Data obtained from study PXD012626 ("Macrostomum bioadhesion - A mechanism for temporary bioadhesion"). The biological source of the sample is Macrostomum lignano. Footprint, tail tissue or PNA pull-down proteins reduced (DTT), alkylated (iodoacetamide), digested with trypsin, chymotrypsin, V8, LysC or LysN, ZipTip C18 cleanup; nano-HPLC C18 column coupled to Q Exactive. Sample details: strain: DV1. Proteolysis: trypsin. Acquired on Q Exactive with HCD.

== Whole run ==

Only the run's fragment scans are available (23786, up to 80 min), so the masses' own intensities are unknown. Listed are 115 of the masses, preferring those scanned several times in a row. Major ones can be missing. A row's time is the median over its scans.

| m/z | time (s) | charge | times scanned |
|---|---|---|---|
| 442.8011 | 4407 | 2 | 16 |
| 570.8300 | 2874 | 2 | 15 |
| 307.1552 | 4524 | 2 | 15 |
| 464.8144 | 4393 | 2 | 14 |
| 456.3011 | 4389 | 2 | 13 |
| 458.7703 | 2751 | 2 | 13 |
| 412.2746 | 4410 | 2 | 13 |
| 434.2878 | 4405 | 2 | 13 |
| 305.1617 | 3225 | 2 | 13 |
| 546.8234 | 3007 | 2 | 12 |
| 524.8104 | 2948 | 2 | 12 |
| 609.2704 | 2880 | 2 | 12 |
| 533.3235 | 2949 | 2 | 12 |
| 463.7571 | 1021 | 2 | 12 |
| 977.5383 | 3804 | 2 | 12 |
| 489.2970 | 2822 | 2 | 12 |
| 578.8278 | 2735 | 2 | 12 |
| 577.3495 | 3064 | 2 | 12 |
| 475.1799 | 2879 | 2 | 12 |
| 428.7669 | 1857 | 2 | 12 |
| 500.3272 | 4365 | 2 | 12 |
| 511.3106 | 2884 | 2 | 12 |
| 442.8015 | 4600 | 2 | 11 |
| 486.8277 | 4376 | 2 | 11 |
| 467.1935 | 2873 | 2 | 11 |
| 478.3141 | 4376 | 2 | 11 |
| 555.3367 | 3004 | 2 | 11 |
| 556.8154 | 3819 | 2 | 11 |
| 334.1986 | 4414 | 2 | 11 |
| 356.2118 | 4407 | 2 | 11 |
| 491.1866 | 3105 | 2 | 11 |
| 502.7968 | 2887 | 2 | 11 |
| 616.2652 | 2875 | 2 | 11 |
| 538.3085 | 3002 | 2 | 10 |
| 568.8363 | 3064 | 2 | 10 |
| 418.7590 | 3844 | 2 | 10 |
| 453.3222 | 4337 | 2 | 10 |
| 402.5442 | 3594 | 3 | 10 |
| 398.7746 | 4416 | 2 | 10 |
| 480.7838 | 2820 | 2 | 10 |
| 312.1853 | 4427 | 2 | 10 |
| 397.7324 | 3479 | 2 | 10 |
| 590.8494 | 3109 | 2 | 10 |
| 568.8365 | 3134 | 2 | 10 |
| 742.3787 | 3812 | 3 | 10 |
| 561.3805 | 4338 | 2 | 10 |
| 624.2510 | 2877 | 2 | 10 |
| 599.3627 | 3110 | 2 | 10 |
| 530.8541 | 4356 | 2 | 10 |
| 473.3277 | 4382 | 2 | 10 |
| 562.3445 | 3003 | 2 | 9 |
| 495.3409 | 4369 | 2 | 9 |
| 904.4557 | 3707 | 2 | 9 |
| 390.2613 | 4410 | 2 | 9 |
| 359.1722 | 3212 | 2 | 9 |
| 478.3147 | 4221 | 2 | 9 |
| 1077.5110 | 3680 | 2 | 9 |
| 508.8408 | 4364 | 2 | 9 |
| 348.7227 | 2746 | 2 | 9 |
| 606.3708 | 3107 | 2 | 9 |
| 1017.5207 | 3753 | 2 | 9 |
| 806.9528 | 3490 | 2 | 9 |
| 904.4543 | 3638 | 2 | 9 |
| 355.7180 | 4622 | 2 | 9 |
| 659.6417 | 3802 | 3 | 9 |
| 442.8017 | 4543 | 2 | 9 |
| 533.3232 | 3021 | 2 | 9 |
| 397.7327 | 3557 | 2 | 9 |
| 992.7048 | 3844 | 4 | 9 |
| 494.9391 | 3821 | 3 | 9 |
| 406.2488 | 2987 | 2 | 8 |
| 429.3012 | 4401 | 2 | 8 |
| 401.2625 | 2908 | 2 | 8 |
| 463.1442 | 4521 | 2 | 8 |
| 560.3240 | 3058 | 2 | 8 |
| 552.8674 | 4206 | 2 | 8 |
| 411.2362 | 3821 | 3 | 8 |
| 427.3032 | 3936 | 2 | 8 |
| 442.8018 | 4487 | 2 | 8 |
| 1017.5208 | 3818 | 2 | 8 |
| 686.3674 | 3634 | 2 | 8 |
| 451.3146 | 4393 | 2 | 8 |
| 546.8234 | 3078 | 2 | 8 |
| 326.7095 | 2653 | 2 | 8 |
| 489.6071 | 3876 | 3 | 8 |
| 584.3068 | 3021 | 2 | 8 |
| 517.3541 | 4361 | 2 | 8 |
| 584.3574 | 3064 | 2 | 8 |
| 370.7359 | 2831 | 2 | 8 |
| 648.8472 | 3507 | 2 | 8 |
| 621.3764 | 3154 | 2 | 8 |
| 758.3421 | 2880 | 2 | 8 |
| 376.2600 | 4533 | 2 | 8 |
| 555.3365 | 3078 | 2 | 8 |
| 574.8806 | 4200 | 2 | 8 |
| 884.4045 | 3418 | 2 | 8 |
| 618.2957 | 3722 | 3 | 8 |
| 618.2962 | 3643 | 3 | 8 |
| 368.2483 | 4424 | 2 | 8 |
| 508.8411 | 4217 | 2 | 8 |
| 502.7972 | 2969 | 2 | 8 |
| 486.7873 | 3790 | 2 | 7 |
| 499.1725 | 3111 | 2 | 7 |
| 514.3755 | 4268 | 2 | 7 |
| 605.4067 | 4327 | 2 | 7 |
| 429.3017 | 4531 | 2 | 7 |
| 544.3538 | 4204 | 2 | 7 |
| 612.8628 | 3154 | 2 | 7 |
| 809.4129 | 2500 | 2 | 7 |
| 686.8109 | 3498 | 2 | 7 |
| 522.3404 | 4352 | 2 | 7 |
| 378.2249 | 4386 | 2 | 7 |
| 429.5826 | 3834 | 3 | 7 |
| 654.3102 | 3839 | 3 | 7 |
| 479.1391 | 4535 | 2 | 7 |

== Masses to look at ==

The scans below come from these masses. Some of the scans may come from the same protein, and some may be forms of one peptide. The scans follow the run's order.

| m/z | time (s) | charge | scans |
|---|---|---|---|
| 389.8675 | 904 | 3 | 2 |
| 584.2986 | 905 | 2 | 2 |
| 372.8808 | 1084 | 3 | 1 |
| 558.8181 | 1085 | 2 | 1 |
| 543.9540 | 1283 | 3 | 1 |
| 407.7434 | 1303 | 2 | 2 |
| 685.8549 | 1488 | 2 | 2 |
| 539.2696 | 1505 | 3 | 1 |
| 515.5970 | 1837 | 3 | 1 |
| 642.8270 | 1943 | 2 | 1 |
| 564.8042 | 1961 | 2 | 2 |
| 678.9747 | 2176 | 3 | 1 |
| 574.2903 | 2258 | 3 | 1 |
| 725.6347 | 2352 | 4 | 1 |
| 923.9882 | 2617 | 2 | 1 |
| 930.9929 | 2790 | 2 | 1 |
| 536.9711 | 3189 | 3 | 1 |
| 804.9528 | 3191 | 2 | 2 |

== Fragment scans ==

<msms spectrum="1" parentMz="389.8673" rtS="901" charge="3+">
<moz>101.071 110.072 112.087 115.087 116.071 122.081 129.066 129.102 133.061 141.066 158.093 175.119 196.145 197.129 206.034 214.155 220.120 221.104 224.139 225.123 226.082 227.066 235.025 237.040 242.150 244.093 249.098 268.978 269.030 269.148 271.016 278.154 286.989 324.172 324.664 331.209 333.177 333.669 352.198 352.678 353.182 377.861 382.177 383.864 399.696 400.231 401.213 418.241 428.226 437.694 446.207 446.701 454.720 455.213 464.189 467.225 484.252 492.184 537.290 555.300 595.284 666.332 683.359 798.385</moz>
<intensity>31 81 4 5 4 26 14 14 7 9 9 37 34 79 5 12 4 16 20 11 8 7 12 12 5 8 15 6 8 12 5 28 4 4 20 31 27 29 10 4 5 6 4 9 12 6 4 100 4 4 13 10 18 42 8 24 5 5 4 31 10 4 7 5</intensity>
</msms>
Peak identities:
175.119	y1 +R
331.209	y3 +GV
418.241	y4 +S
555.300	y5 +H
278.154	y5++
683.359	y6 +Q
798.385	y7 +D
399.696	y7++
242.150	b2 +QL
158.093	y1-NH3
400.231	y4-H2O
401.213	y4-NH3
537.290	y5-H2O
269.148	y5-H2O++
666.332	y6-NH3
333.177	y6-H2O++
333.669	y6-NH3++
454.720	y8-H2O++
455.213	y8-NH3++
224.139	b2-H2O
225.123	b2-NH3
352.198	b3-H2O
353.182	b3-NH3
467.225	b4-H2O
595.284	b5-H2O
101.071	a1
214.155	a2
383.864	prec-H2O+++
244.093	internal QD
110.072	imm. H
112.087	imm. R-NH3
Peptide matches:
1. QLQDQHSGVR	almost certain, 99%
From: K Homology domain-containing protein (BOX15_Mlig028018g2, A0A267FWT4)

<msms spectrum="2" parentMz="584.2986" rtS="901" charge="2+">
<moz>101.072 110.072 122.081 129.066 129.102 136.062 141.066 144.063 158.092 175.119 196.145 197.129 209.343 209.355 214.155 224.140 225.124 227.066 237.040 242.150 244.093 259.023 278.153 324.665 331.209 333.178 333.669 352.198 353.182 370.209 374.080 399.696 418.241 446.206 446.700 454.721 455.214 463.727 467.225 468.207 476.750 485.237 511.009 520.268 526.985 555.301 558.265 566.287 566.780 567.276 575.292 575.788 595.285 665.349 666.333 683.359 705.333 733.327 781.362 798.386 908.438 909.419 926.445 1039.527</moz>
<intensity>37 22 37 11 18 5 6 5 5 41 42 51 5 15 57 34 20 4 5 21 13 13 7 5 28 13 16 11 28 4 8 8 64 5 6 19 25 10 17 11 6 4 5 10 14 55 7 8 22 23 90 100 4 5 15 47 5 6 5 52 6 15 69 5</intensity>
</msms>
Same neutral mass as scan 1, at another charge and at about the same time. The peaks in common include that scan's y1, y3, y4, y5, y5++, y6, y7 and y7++.
Peak identities:
175.119	y1 +R
331.209	y3 +GV
418.241	y4 +S
555.301	y5 +H
278.153	y5++
683.359	y6 +Q
798.386	y7 +D
399.696	y7++
926.445	y8 +Q
463.727	y8++
1039.527	y9 +L
520.268	y9++
242.150	b2 +QL
370.209	b3 +Q
485.237	b4 +D
158.092	y1-NH3
665.349	y6-H2O
666.333	y6-NH3
333.178	y6-H2O++
333.669	y6-NH3++
781.362	y7-NH3
908.438	y8-H2O
909.419	y8-NH3
454.721	y8-H2O++
455.214	y8-NH3++
224.140	b2-H2O
225.124	b2-NH3
352.198	b3-H2O
353.182	b3-NH3
467.225	b4-H2O
468.207	b4-NH3
595.285	b5-H2O
733.327	b6-NH3
101.072	a1
214.155	a2
575.292	prec-H2O++
575.788	prec-NH3++
244.093	internal QD
110.072	imm. H
Peptide matches:
1. QLQDQHSGVR	almost certain, 99%
From: K Homology domain-containing protein (BOX15_Mlig028018g2, A0A267FWT4)

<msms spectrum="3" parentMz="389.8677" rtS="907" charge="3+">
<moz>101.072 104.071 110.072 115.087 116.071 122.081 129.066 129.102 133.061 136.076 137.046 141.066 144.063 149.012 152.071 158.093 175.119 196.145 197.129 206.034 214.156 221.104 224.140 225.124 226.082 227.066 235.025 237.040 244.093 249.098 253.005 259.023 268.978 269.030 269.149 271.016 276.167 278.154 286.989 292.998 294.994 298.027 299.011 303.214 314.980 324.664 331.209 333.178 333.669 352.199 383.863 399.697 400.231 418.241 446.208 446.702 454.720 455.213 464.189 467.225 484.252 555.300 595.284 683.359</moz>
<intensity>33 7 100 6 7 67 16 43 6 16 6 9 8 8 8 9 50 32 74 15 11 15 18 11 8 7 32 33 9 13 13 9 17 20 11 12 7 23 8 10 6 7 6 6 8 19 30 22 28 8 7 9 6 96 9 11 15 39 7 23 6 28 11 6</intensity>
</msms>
Same precursor as scan 1 and at about the same time. The peaks in common include that scan's y1, y3, y4, y5, y5++, y6 and y7++.
Peak identities:
175.119	y1 +R
331.209	y3 +GV
418.241	y4 +S
555.300	y5 +H
278.154	y5++
683.359	y6 +Q
399.697	y7++ +D
158.093	y1-NH3
400.231	y4-H2O
269.149	y5-H2O++
333.178	y6-H2O++
333.669	y6-NH3++
454.720	y8-H2O++
455.213	y8-NH3++
224.140	b2-H2O
225.124	b2-NH3
352.199	b3-H2O
467.225	b4-H2O
595.284	b5-H2O
101.072	a1
214.156	a2
383.863	prec-H2O+++
244.093	internal QD
110.072	imm. H
Peptide matches:
1. QLQDQHSGVR	almost certain, 99%
From: K Homology domain-containing protein (BOX15_Mlig028018g2, A0A267FWT4)

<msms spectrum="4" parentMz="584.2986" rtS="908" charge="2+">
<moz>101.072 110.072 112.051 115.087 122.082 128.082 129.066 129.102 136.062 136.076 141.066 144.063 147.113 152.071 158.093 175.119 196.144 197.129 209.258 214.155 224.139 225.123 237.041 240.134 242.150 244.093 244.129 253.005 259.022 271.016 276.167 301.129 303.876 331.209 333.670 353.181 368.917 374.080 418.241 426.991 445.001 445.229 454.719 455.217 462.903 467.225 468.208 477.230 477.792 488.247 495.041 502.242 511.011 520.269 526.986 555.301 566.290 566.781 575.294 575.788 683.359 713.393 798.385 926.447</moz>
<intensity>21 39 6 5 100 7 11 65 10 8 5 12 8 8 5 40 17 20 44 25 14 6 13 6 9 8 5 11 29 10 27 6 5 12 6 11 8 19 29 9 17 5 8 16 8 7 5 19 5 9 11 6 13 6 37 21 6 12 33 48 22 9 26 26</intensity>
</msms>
Same precursor as scan 2 and at about the same time. Shared peaks include scan 2's y1, y3, y4, y5, y6, y7, y8 and y9++.
Peak identities:
175.119	y1 +R
331.209	y3 +GV
418.241	y4 +S
555.301	y5 +H
683.359	y6 +Q
798.385	y7 +D
926.447	y8 +Q
520.269	y9++ +L
242.150	b2 +QL
158.093	y1-NH3
333.670	y6-NH3++
454.719	y8-H2O++
455.217	y8-NH3++
224.139	b2-H2O
225.123	b2-NH3
353.181	b3-NH3
467.225	b4-H2O
468.208	b4-NH3
101.072	a1
214.155	a2
575.294	prec-H2O++
575.788	prec-NH3++
244.093	internal QD
244.129	internal SGV
110.072	imm. H
Peptide matches:
1. QLQDQHSGVR	almost certain, 99%
From: K Homology domain-containing protein (BOX15_Mlig028018g2, A0A267FWT4)

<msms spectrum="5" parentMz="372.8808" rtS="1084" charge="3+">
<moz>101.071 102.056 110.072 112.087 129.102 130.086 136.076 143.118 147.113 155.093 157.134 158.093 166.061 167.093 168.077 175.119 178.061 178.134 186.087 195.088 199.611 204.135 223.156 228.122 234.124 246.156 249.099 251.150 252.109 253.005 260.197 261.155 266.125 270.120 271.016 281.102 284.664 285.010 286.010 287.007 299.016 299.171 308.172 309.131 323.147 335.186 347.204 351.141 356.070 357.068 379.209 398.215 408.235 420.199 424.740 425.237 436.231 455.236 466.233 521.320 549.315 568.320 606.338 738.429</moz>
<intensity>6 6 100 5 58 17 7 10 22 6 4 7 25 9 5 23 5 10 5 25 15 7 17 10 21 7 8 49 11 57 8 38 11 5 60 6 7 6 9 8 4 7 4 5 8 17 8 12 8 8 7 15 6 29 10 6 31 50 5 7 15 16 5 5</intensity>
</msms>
Peak identities:
147.113	y1 +K
204.135	y2 +G
261.155	y3 +G
398.215	y4 +H
199.611	y4++
455.236	y5 +G
228.122	y5++
568.320	y6 +I
284.664	y6++
738.429	y8 +GL
335.186	y10+++ +HQ
251.150	b2 +LH
379.209	b3 +Q
436.231	b4 +G
549.315	b5 +L
129.102	y1-H2O
130.086	y1-NH3
425.237	y9-NH3++
223.156	a2
408.235	a4
521.320	a5
158.093	internal QG-CO
167.093	internal GH-CO
186.087	internal QG
195.088	internal GH
252.109	internal GHG
266.125	internal HQ
299.171	internal QGL
308.172	internal IGH
309.131	internal GHGG
323.147	internal HQG
101.071	imm. Q
110.072	imm. H
Peptide matches:
1. LHQGLIGHGGK	almost certain, 99%
From: K Homology domain-containing protein (BOX15_Mlig028018g2, A0A267FWT4)

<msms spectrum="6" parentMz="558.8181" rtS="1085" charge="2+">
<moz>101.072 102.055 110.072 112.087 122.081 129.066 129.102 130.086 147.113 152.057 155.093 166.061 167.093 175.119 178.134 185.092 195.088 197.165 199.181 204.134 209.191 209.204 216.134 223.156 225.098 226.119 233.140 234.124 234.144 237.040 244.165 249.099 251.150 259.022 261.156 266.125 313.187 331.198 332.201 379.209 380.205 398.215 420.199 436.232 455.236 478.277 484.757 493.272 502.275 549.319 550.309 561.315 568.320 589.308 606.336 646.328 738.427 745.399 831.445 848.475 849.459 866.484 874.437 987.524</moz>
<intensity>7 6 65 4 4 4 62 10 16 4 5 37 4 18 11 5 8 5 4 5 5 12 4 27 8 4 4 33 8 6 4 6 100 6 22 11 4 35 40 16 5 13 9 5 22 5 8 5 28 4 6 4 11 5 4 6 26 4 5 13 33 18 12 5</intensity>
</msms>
The same neutral mass as scan 5, in a different charge state and at about the same time. Recurring here: scan 5's b5, y1, y2, y3, y4, y5, y6 and y8.
Peak identities:
147.113	y1 +K
204.134	y2 +G
261.156	y3 +G
398.215	y4 +H
455.236	y5 +G
568.320	y6 +I
738.427	y8 +GL
866.484	y9 +Q
502.275	y10++ +H
251.150	b2 +LH
379.209	b3 +Q
436.232	b4 +G
549.319	b5 +L
129.102	y1-H2O
130.086	y1-NH3
380.205	y4-H2O
849.459	y9-NH3
233.140	b2-H2O
223.156	a2
550.309	prec-NH3++
167.093	internal GH-CO
195.088	internal GH
266.125	internal HQ
101.072	imm. Q
110.072	imm. H
Peptide matches:
1. LHQGLIGHGGK	almost certain, 99%
From: K Homology domain-containing protein (BOX15_Mlig028018g2, A0A267FWT4)

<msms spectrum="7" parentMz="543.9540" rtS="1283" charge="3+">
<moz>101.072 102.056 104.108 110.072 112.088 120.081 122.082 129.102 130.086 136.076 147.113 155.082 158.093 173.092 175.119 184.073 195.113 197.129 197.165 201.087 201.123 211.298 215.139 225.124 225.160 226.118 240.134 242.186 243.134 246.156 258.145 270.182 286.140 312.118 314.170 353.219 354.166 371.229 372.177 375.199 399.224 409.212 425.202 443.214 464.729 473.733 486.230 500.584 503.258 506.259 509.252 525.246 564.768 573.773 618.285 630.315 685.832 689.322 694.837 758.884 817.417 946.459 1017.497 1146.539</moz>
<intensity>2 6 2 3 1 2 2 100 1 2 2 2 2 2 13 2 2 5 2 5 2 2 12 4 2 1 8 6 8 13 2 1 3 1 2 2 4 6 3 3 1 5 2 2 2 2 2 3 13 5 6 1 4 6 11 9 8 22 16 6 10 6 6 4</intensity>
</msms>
Peak identities:
175.119	y1 +R
246.156	y2 +A
375.199	y3 +E
503.258	y4 +Q
618.285	y5 +D
689.322	y6 +A
817.417	y7 +K
409.212	y7++
946.459	y8 +E
473.733	y8++
1017.497	y9 +A
509.252	y9++
1146.539	y10 +E
573.773	y10++
630.315	y11++ +L
694.837	y12++ +E
758.884	y13++ +K
506.259	y13+++
242.186	b2 +LK
371.229	b3 +E
158.093	y1-NH3
486.230	y4-NH3
464.729	y8-H2O++
564.768	y10-H2O++
685.832	y12-H2O++
225.160	b2-NH3
353.219	b3-H2O
173.092	internal EA-CO
201.087	internal EA
215.139	internal EL-CO
225.124	internal EL-H2O
240.134	internal KE-H2O
243.134	internal EL
258.145	internal KE
314.170	internal LEA
354.166	internal ELE-H2O
372.177	internal ELE
443.214	internal ELEA
101.072	imm. Q
102.056	imm. E
112.088	imm. R-NH3
Peptide matches:
1. LKELEAEKADQEAR	almost certain, 99%
From: K Homology domain-containing protein (BOX15_Mlig028018g2, A0A267FWT4)

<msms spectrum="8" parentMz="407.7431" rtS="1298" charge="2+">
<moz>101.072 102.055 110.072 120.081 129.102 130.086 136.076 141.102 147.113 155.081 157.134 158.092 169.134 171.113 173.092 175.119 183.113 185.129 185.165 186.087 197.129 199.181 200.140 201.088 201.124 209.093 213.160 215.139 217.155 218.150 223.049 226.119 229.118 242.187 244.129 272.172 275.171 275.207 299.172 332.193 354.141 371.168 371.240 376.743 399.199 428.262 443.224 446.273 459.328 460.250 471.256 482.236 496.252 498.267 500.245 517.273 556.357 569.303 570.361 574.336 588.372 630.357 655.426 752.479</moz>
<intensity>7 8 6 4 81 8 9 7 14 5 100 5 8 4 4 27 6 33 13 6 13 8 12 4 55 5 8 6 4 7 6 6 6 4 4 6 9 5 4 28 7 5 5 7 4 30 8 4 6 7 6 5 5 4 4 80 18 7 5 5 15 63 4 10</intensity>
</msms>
Peak identities:
147.113	y1 +K
218.150	y2 +A
275.171	y3 +G
332.193	y4 +G
460.250	y5 +Q
517.273	y6 +G
630.357	y7 +I
185.129	b2 +AL
129.102	y1-H2O
130.086	y1-NH3
200.140	y2-H2O
201.124	y2-NH3
443.224	y5-NH3
500.245	y6-NH3
157.134	a2
158.092	internal GQ-CO
171.113	internal IG
186.087	internal GQ
299.172	internal IGQ
101.072	imm. Q
Peptide matches:
1. ALIGQGGAK	almost certain, 99%
From: K Homology domain-containing protein (BOX15_Mlig028018g2, A0A267FWT4)

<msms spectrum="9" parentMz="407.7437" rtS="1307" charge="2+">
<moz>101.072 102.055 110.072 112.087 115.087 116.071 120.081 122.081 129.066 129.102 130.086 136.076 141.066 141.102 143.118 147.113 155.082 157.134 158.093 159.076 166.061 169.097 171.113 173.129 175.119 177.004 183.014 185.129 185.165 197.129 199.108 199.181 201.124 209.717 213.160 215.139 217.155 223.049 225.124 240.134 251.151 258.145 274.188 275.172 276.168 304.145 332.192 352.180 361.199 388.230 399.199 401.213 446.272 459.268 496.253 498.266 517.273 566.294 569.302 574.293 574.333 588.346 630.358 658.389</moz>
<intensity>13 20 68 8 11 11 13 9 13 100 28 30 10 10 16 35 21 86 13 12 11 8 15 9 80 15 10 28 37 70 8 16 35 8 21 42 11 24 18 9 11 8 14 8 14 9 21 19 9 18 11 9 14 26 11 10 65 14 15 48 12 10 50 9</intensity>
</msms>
Same precursor as scan 8 and at about the same time. Recurring here: that scan's b2, y1, y3, y4, y6 and y7.
Peak identities:
147.113	y1 +K
275.172	y3 +GA
332.192	y4 +G
517.273	y6 +GQ
630.358	y7 +I
185.129	b2 +AL
129.102	y1-H2O
130.086	y1-NH3
201.124	y2-NH3
258.145	y3-NH3
157.134	a2
101.072	imm. Q
Peptide matches:
1. ALIGQGGAK	almost certain, 98%
From: K Homology domain-containing protein (BOX15_Mlig028018g2, A0A267FWT4)

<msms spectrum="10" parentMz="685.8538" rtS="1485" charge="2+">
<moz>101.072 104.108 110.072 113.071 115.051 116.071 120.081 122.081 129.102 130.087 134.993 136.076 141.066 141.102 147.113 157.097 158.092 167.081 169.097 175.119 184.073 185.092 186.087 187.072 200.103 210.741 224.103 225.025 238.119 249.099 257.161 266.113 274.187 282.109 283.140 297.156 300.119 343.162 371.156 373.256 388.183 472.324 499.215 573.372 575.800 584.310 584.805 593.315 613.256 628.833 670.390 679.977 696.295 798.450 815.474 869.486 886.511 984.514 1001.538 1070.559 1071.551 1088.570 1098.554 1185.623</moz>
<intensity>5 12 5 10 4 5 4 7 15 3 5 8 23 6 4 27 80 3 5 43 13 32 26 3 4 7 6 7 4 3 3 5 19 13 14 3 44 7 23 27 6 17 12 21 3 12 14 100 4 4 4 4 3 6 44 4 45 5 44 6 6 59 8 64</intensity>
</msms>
Peak identities:
175.119	y1 +R
274.187	y2 +V
373.256	y3 +V
472.324	y4 +V
573.372	y5 +T
815.474	y7 +QN
886.511	y8 +A
1001.538	y9 +D
1088.570	y10 +S
1185.623	y11 +P
593.315	y11++
628.833	y12++ +A
186.087	b2 +NA
283.140	b3 +P
257.161	y2-NH3
670.390	y6-NH3
798.450	y7-NH3
869.486	y8-NH3
984.514	y9-NH3
1070.559	y10-H2O
1071.551	y10-NH3
584.310	y11-H2O++
584.805	y11-NH3++
266.113	b3-NH3
158.092	a2
141.102	internal AP-CO
157.097	internal PS-CO
167.081	internal PS-H2O
169.097	internal AP
185.092	internal PS
187.072	internal DA
200.103	internal AQ
282.109	internal PSD-H2O
300.119	internal PSD
371.156	internal APSD
499.215	internal PSDAQ
613.256	internal PSDAQN
101.072	imm. Q
Peptide matches:
1. NAPSDAQNTVVVR	almost certain, 99%
From: K Homology domain-containing protein (BOX15_Mlig028018g2, A0A267FWT4)

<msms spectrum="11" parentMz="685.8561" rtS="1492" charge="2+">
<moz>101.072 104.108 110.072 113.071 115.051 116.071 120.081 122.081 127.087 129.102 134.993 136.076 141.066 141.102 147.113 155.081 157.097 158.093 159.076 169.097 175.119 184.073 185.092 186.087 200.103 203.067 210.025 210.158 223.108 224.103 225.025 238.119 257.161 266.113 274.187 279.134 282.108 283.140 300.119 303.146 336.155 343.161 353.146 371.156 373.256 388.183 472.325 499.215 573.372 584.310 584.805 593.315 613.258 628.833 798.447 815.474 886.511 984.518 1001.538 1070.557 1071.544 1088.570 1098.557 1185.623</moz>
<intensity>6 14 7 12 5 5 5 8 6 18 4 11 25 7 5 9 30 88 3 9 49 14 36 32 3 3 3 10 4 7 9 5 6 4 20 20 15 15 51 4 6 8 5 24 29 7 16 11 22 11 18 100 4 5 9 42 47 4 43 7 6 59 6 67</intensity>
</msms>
Same precursor as scan 10 and at about the same time. Shared peaks include that scan's y5, y7, y8, y9, y10, y11, y11++ and y12++.
Peak identities:
175.119	y1 +R
274.187	y2 +V
373.256	y3 +V
472.325	y4 +V
573.372	y5 +T
815.474	y7 +QN
886.511	y8 +A
1001.538	y9 +D
1088.570	y10 +S
1185.623	y11 +P
593.315	y11++
628.833	y12++ +A
186.087	b2 +NA
283.140	b3 +P
257.161	y2-NH3
798.447	y7-NH3
984.518	y9-NH3
1070.557	y10-H2O
1071.544	y10-NH3
584.310	y11-H2O++
584.805	y11-NH3++
266.113	b3-NH3
353.146	b4-NH3
158.093	a2
141.102	internal AP-CO
157.097	internal PS-CO
169.097	internal AP
185.092	internal PS
200.103	internal AQ
203.067	internal SD
282.108	internal PSD-H2O
300.119	internal PSD
371.156	internal APSD
499.215	internal PSDAQ
613.258	internal PSDAQN
101.072	imm. Q
Peptide matches:
1. NAPSDAQNTVVVR	almost certain, 99%
From: K Homology domain-containing protein (BOX15_Mlig028018g2, A0A267FWT4)

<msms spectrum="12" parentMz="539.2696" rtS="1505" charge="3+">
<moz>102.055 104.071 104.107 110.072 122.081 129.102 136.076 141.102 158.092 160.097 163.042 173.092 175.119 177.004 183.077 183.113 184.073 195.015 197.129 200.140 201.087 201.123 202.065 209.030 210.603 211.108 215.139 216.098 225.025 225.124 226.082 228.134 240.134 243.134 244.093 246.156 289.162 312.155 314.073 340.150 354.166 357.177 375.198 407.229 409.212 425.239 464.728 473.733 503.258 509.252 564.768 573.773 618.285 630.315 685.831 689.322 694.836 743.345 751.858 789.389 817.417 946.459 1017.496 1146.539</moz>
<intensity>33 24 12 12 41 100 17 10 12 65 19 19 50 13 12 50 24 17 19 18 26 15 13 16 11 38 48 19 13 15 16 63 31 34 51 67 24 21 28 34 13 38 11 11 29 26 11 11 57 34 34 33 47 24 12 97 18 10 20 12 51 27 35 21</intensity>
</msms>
Peak identities:
175.119	y1 +R
246.156	y2 +A
375.198	y3 +E
503.258	y4 +Q
618.285	y5 +D
689.322	y6 +A
817.417	y7 +K
409.212	y7++
946.459	y8 +E
473.733	y8++
1017.496	y9 +A
509.252	y9++
1146.539	y10 +E
573.773	y10++
630.315	y11++ +L
694.836	y12++ +E
751.858	y13++ +N
228.134	b2 +LN
357.177	b3 +E
685.831	b12++
158.092	y1-NH3
464.728	y8-H2O++
564.768	y10-H2O++
743.345	y13-NH3++
211.108	b2-NH3
340.150	b3-NH3
200.140	a2
173.092	internal EA-CO
183.077	internal EA-H2O
201.087	internal EA
215.139	internal EL-CO
216.098	internal NE-CO
225.124	internal EL-H2O
226.082	internal NE-H2O
243.134	internal EL
244.093	internal NE
102.055	imm. E
Peptide matches:
1. LNELEAEKADQEAR	almost certain, 99%
From: a variant or close relative of K Homology domain-containing protein (BOX15_Mlig028018g2, A0A267FWT4)

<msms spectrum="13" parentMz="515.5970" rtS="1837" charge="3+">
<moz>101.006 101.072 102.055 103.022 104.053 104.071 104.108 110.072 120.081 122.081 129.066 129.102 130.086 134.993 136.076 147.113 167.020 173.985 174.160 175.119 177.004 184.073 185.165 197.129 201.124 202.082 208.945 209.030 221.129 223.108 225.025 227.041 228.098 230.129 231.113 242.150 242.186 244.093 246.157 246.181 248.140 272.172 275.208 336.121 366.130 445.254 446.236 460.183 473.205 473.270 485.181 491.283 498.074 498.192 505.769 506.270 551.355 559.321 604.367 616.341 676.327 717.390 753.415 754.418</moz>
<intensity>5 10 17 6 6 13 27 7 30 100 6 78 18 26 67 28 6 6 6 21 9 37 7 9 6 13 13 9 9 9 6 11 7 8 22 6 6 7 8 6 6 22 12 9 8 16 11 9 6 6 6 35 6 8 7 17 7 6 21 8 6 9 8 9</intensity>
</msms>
Peak identities: nothing assigned
Peptide matches: unknown

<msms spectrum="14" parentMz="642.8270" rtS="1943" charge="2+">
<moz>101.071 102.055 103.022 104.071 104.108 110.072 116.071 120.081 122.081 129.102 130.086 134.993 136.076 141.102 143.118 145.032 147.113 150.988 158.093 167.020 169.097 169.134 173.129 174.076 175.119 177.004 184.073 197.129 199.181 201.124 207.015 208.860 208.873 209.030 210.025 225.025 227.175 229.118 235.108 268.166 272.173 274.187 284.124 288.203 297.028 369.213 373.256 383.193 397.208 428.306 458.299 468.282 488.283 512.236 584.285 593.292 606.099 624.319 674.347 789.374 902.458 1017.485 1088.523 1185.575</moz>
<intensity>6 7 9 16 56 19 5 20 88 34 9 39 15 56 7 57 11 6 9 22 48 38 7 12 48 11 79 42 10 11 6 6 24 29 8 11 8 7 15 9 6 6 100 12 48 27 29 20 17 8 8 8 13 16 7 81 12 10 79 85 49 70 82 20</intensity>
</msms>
Peak identities:
175.119	y1 +R
274.187	y2 +V
373.256	y3 +V
488.283	y4 +D
674.347	y6 +GE
789.374	y7 +D
902.458	y8 +I
1017.485	y9 +D
1088.523	y10 +A
1185.575	y11 +P
593.292	y11++
197.129	b2 +VP
268.166	b3 +A
383.193	b4 +D
158.093	y1-NH3
584.285	y11-H2O++
169.134	a2
284.124	internal PAD
397.208	internal PADI
512.236	internal PADID
102.055	imm. E
Peptide matches:
1. VPADIDGEDVVR	almost certain, 99%
From: K Homology domain-containing protein (BOX15_Mlig028018g2, A0A267FWT4)

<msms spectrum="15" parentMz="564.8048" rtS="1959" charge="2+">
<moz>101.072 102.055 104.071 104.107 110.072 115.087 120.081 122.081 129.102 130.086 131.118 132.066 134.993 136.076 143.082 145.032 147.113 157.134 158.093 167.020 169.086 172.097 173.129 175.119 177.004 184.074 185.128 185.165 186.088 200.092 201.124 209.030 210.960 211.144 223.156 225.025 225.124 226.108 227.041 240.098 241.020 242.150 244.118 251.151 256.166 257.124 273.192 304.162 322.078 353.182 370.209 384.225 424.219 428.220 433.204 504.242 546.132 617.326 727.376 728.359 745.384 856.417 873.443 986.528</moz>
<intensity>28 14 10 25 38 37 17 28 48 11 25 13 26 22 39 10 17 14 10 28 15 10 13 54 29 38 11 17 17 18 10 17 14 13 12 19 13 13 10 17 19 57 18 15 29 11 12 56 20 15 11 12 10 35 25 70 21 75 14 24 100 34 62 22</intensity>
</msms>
Peak identities:
175.119	y1 +R
304.162	y2 +E
433.204	y3 +E
504.242	y4 +A
617.326	y5 +L
745.384	y6 +Q
873.443	y7 +Q
986.528	y8 +L
143.082	b2 +AA
256.166	b3 +L
384.225	b4 +Q
158.093	y1-NH3
727.376	y6-H2O
728.359	y6-NH3
856.417	y7-NH3
428.220	y7-H2O++
115.087	a2
157.134	internal AL-CO
185.128	internal AL
242.150	internal LQ
257.124	internal QQ
370.209	internal LQQ
101.072	imm. Q
102.055	imm. E
Peptide matches:
1. AALQQLAEER	almost certain, 99%
From: K Homology domain-containing protein (BOX15_Mlig028018g2, A0A267FWT4)

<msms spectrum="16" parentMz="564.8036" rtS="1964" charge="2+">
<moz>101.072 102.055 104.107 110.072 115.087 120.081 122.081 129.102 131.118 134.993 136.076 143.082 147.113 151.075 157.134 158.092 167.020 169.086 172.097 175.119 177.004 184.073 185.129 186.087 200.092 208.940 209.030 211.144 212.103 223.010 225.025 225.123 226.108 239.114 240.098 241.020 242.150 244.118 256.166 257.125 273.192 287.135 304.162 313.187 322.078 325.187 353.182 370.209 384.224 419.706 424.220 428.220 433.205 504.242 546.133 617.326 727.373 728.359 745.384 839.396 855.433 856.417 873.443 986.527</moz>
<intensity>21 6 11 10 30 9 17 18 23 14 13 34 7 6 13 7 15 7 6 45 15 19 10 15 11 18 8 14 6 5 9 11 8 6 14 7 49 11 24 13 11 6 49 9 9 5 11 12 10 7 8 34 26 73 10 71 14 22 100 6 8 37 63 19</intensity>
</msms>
Same precursor as scan 15 and at about the same time. Recurring here: that scan's y1, y2, y3, y4, y5, y6, y7 and y8.
Peak identities:
175.119	y1 +R
304.162	y2 +E
433.205	y3 +E
504.242	y4 +A
617.326	y5 +L
745.384	y6 +Q
873.443	y7 +Q
986.527	y8 +L
143.082	b2 +AA
256.166	b3 +L
384.224	b4 +Q
158.092	y1-NH3
287.135	y2-NH3
727.373	y6-H2O
728.359	y6-NH3
855.433	y7-H2O
856.417	y7-NH3
428.220	y7-H2O++
115.087	a2
157.134	internal AL-CO
185.129	internal AL
242.150	internal LQ
257.125	internal QQ
313.187	internal ALQ
370.209	internal LQQ
101.072	imm. Q
102.055	imm. E
Peptide matches:
1. AALQQLAEER	almost certain, 99%
From: K Homology domain-containing protein (BOX15_Mlig028018g2, A0A267FWT4)

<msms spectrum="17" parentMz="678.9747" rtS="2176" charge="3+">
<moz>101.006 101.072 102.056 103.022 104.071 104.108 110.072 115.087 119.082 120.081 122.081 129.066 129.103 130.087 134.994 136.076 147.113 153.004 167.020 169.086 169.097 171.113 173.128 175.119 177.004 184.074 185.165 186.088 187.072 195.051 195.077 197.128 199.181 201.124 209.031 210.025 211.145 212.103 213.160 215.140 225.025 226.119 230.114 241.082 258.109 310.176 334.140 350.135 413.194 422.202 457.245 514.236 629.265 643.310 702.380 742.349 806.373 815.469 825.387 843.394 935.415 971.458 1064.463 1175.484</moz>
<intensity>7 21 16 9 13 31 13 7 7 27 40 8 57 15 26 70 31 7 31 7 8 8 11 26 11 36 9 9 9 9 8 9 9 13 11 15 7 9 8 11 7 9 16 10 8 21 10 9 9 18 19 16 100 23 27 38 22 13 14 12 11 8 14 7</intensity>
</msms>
Peak identities: nothing assigned
Peptide matches: no confident match

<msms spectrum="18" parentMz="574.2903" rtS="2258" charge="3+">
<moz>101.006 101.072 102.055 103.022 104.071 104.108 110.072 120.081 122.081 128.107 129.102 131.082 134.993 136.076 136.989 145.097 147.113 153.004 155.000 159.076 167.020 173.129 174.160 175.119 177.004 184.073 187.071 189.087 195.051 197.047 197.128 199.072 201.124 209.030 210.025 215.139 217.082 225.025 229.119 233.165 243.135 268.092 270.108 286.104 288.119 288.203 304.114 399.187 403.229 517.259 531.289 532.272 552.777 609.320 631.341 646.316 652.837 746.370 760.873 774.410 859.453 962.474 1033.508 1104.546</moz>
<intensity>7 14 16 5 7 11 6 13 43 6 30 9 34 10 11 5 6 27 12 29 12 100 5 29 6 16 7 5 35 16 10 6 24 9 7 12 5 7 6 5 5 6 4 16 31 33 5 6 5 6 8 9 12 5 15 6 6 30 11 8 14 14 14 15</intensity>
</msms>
Peak identities:
175.119	y1 +R
403.229	y3 +LD
531.289	y4 +Q
646.316	y5 +D
774.410	y6 +K
962.474	y8 +GM
1033.508	y9 +A
517.259	y9++
1104.546	y10 +A
552.777	y10++
609.320	y11++ +I
652.837	y12++ +S
760.873	y14++ +DT
201.124	b2 +TV
399.187	b4-H2O
173.129	a2
286.104	internal DTS-H2O
304.114	internal DTS
101.072	imm. Q
Peptide matches:
1. TVDTSIAAGMKDQLDR	almost certain, 99%
From: Uncharacterized protein (BOX15_Mlig000734g5, A0A267FM63)
Looks chimeric with: TGEIDVEDLR (2+), giving b2 159.076, b3 288.119, y2 288.203, y4 532.272, y5 631.341, y6 746.370, y7 859.453

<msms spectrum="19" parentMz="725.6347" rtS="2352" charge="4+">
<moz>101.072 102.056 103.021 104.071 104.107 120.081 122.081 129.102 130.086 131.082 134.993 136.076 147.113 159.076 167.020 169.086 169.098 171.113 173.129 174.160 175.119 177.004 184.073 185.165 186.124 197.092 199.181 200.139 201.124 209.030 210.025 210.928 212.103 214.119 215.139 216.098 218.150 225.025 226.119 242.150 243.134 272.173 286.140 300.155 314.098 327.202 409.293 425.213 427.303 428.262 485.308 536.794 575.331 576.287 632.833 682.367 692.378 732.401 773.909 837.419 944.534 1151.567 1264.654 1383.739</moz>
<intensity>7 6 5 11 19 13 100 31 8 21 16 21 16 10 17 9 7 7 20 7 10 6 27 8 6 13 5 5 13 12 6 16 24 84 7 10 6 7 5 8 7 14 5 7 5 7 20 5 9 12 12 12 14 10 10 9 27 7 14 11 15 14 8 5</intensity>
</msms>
Peak identities:
147.113	y1 +K
218.150	y2 +A
1151.567	y11
576.287	y11++
1264.654	y12 +I
632.833	y12++
682.367	y13++ +V
214.119	b2 +VN
327.202	b3 +I
129.102	y1-H2O
130.086	y1-NH3
200.139	y2-H2O
201.124	y2-NH3
197.092	b2-NH3
186.124	a2
101.072	imm. Q
102.056	imm. E
136.076	imm. Y
Peptide matches:
1. VNIPNPDKNSNEIVVIGYQDKAEAAAK selected as M+2	highly likely, 85%
From: K Homology domain-containing protein (BOX15_Mlig028018g2, A0A267FWT4)

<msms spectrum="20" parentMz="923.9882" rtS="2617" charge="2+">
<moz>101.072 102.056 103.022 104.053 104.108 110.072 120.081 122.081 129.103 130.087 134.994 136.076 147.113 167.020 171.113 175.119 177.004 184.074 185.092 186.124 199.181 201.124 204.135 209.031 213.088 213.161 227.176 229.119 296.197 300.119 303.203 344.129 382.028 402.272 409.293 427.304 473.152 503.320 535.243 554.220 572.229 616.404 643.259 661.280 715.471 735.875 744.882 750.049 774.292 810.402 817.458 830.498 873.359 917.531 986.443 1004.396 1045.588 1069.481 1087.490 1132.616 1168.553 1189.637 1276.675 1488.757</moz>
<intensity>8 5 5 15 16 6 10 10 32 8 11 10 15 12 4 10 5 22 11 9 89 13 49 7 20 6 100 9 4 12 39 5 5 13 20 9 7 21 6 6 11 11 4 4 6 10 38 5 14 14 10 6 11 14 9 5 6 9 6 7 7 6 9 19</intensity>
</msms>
Peak identities:
147.113	y1 +K
204.135	y2 +G
303.203	y3 +V
402.272	y4 +V
503.320	y5 +T
616.404	y6 +I
715.471	y7 +V
830.498	y8 +D
917.531	y9 +S
1045.588	y10 +Q
1132.616	y11 +S
1189.637	y12 +G
1276.675	y13 +S
1488.757	y15 +PD
744.882	y15++
810.402	y16++ +M
227.176	b2 +II
129.103	y1-H2O
130.087	y1-NH3
186.124	y2-H2O
735.875	y15-H2O++
199.181	a2
185.092	internal PD-CO
201.124	internal TV
213.088	internal PD
213.161	internal VI
300.119	internal PDS
344.129	internal MPD
572.229	internal PDSGSQ
101.072	imm. Q
104.053	imm. M
Peptide matches:
1. IIMPDSGSQSDVITVVGK selected as M+1	almost certain, 99%
From: K Homology domain-containing protein (BOX15_Mlig028018g2, A0A267FWT4)

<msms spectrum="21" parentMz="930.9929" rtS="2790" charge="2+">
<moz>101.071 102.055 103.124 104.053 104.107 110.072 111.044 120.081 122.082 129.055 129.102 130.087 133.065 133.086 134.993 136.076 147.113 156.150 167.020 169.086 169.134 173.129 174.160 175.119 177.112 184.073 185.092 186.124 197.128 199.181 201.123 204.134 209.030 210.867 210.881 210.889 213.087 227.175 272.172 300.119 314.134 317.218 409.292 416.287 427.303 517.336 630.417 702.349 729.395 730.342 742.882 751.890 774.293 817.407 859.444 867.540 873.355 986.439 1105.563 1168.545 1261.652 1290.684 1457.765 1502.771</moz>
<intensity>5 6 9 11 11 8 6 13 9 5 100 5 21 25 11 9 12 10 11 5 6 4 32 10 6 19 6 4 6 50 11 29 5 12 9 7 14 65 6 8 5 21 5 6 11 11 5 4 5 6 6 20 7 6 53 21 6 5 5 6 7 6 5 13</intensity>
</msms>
Peak identities:
147.113	y1 +K
204.134	y2 +G
317.218	y3 +I
416.287	y4 +V
517.336	y5 +T
630.417	y6 +I
1290.684	y13
1502.771	y15 +PD
751.890	y15++
817.407	y16++ +M
227.175	b2 +II
129.102	y1-H2O
130.087	y1-NH3
186.124	y2-H2O
742.882	y15-H2O++
199.181	a2
300.119	internal PDS
101.071	imm. Q
104.053	imm. M
Peptide matches:
1. IIMPDSGSQSDVITVIGK selected as M+1	almost certain, 99%
From: a variant or close relative of K Homology domain-containing protein (BOX15_Mlig028018g2, A0A267FWT4)

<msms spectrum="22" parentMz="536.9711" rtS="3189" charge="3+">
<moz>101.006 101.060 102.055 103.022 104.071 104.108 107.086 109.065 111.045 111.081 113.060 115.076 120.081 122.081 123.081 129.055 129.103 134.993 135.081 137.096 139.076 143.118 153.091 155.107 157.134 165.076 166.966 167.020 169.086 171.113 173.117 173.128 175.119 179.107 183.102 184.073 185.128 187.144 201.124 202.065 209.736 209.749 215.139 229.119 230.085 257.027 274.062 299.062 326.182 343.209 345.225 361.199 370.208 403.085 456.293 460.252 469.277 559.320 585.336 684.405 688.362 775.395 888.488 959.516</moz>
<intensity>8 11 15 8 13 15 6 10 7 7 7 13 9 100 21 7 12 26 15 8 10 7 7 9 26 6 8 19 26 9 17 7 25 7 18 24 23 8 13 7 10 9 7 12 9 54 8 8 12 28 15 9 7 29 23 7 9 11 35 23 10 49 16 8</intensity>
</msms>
Peak identities:
175.119	y1 +R
343.209	y3 +PA
456.293	y4 +I
585.336	y5 +E
684.405	y6 +V
171.113	b2 +VA
469.277	b5 +ANI
326.182	y3-NH3
143.118	a2
102.055	imm. E
Peptide matches:
1. VAANIVEEVVEIPAR	almost certain, 99%
From: K Homology domain-containing protein (BOX15_Mlig028018g2, A0A267FWT4)
Looks chimeric with: LAISEVDLGR (2+), giving b2 185.128, y3 345.225, y4 460.252, y5 559.320, y6 688.362, y7 775.395, y9 959.516

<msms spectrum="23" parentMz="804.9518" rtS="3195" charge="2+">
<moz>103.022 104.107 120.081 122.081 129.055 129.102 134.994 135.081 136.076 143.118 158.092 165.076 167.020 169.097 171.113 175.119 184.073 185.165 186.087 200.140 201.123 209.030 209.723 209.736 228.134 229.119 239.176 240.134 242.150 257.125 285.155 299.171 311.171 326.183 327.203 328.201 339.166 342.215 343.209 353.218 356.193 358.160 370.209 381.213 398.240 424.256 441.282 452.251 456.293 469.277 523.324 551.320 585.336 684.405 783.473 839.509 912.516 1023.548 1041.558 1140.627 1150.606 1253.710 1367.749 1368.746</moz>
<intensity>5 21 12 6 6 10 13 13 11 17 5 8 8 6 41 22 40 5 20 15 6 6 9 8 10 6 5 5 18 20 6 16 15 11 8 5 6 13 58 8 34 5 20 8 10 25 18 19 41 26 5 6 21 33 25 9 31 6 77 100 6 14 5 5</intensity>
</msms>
The same neutral mass as scan 22, at another charge and at about the same time. Recurring here: scan 22's b2, b5, y1, y3, y4, y5 and y6.
Peak identities:
175.119	y1 +R
343.209	y3 +PA
456.293	y4 +I
585.336	y5 +E
684.405	y6 +V
783.473	y7 +V
912.516	y8 +E
1041.558	y9 +E
1140.627	y10 +V
1253.710	y11 +I
1367.749	y12 +N
171.113	b2 +VA
242.150	b3 +A
356.193	b4 +N
469.277	b5 +I
158.092	y1-NH3
326.183	y3-NH3
1023.548	y9-H2O
339.166	b4-NH3
452.251	b5-NH3
551.320	b6-NH3
143.118	a2
328.201	a4
441.282	a5
169.097	internal PA
186.087	internal AN
200.140	internal NI-CO
201.123	internal VE-CO
228.134	internal NI
229.119	internal VE
257.125	internal AAN
299.171	internal ANI
327.203	internal NIV
358.160	internal VEE
370.209	internal AANI
398.240	internal ANIV
1368.746	y12 isotope
Peptide matches:
1. VAANIVEEVVEIPAR	almost certain, 99%
From: K Homology domain-containing protein (BOX15_Mlig028018g2, A0A267FWT4)

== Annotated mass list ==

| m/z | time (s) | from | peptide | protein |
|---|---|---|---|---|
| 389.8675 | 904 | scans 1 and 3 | QLQDQHSGVR | K Homology domain-containing protein (A0A267FWT4) |
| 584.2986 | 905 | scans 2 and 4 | QLQDQHSGVR | K Homology domain-containing protein (A0A267FWT4) |
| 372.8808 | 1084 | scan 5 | LHQGLIGHGGK | K Homology domain-containing protein (A0A267FWT4) |
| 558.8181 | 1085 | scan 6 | LHQGLIGHGGK | K Homology domain-containing protein (A0A267FWT4) |
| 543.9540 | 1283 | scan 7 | LKELEAEKADQEAR | K Homology domain-containing protein (A0A267FWT4) |
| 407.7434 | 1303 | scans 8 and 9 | ALIGQGGAK | K Homology domain-containing protein (A0A267FWT4) |
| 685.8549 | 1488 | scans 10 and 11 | NAPSDAQNTVVVR | K Homology domain-containing protein (A0A267FWT4) |
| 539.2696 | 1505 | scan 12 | LNELEAEKADQEAR | a variant or close relative of K Homology domain-containing protein (A0A267FWT4) |
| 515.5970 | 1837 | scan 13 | no label | - |
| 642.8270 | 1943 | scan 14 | VPADIDGEDVVR | K Homology domain-containing protein (A0A267FWT4) |
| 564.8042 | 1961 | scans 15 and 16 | AALQQLAEER | K Homology domain-containing protein (A0A267FWT4) |
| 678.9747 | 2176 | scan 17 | no label | - |
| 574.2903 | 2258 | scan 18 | TVDTSIAAGMKDQLDR | Uncharacterized protein (A0A267FM63) |
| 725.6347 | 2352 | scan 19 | VNIPNPDKNSNEIVVIGYQDKAEAAAK selected as M+2 | K Homology domain-containing protein (A0A267FWT4) |
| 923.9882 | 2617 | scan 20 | IIMPDSGSQSDVITVVGK selected as M+1 | K Homology domain-containing protein (A0A267FWT4) |
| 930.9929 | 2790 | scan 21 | IIMPDSGSQSDVITVIGK selected as M+1 | a variant or close relative of K Homology domain-containing protein (A0A267FWT4) |
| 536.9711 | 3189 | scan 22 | VAANIVEEVVEIPAR | K Homology domain-containing protein (A0A267FWT4) |
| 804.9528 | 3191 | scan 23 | VAANIVEEVVEIPAR | K Homology domain-containing protein (A0A267FWT4) |

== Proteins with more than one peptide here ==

- Scans 1, 2, 3, 4, 5, 6, 7, 8, 9, 10, 11, 12, 14, 15, 16, 19, 20, 21, 22 and 23: 12 peptides of K Homology domain-containing protein (BOX15_Mlig028018g2, A0A267FWT4) or of its close relatives.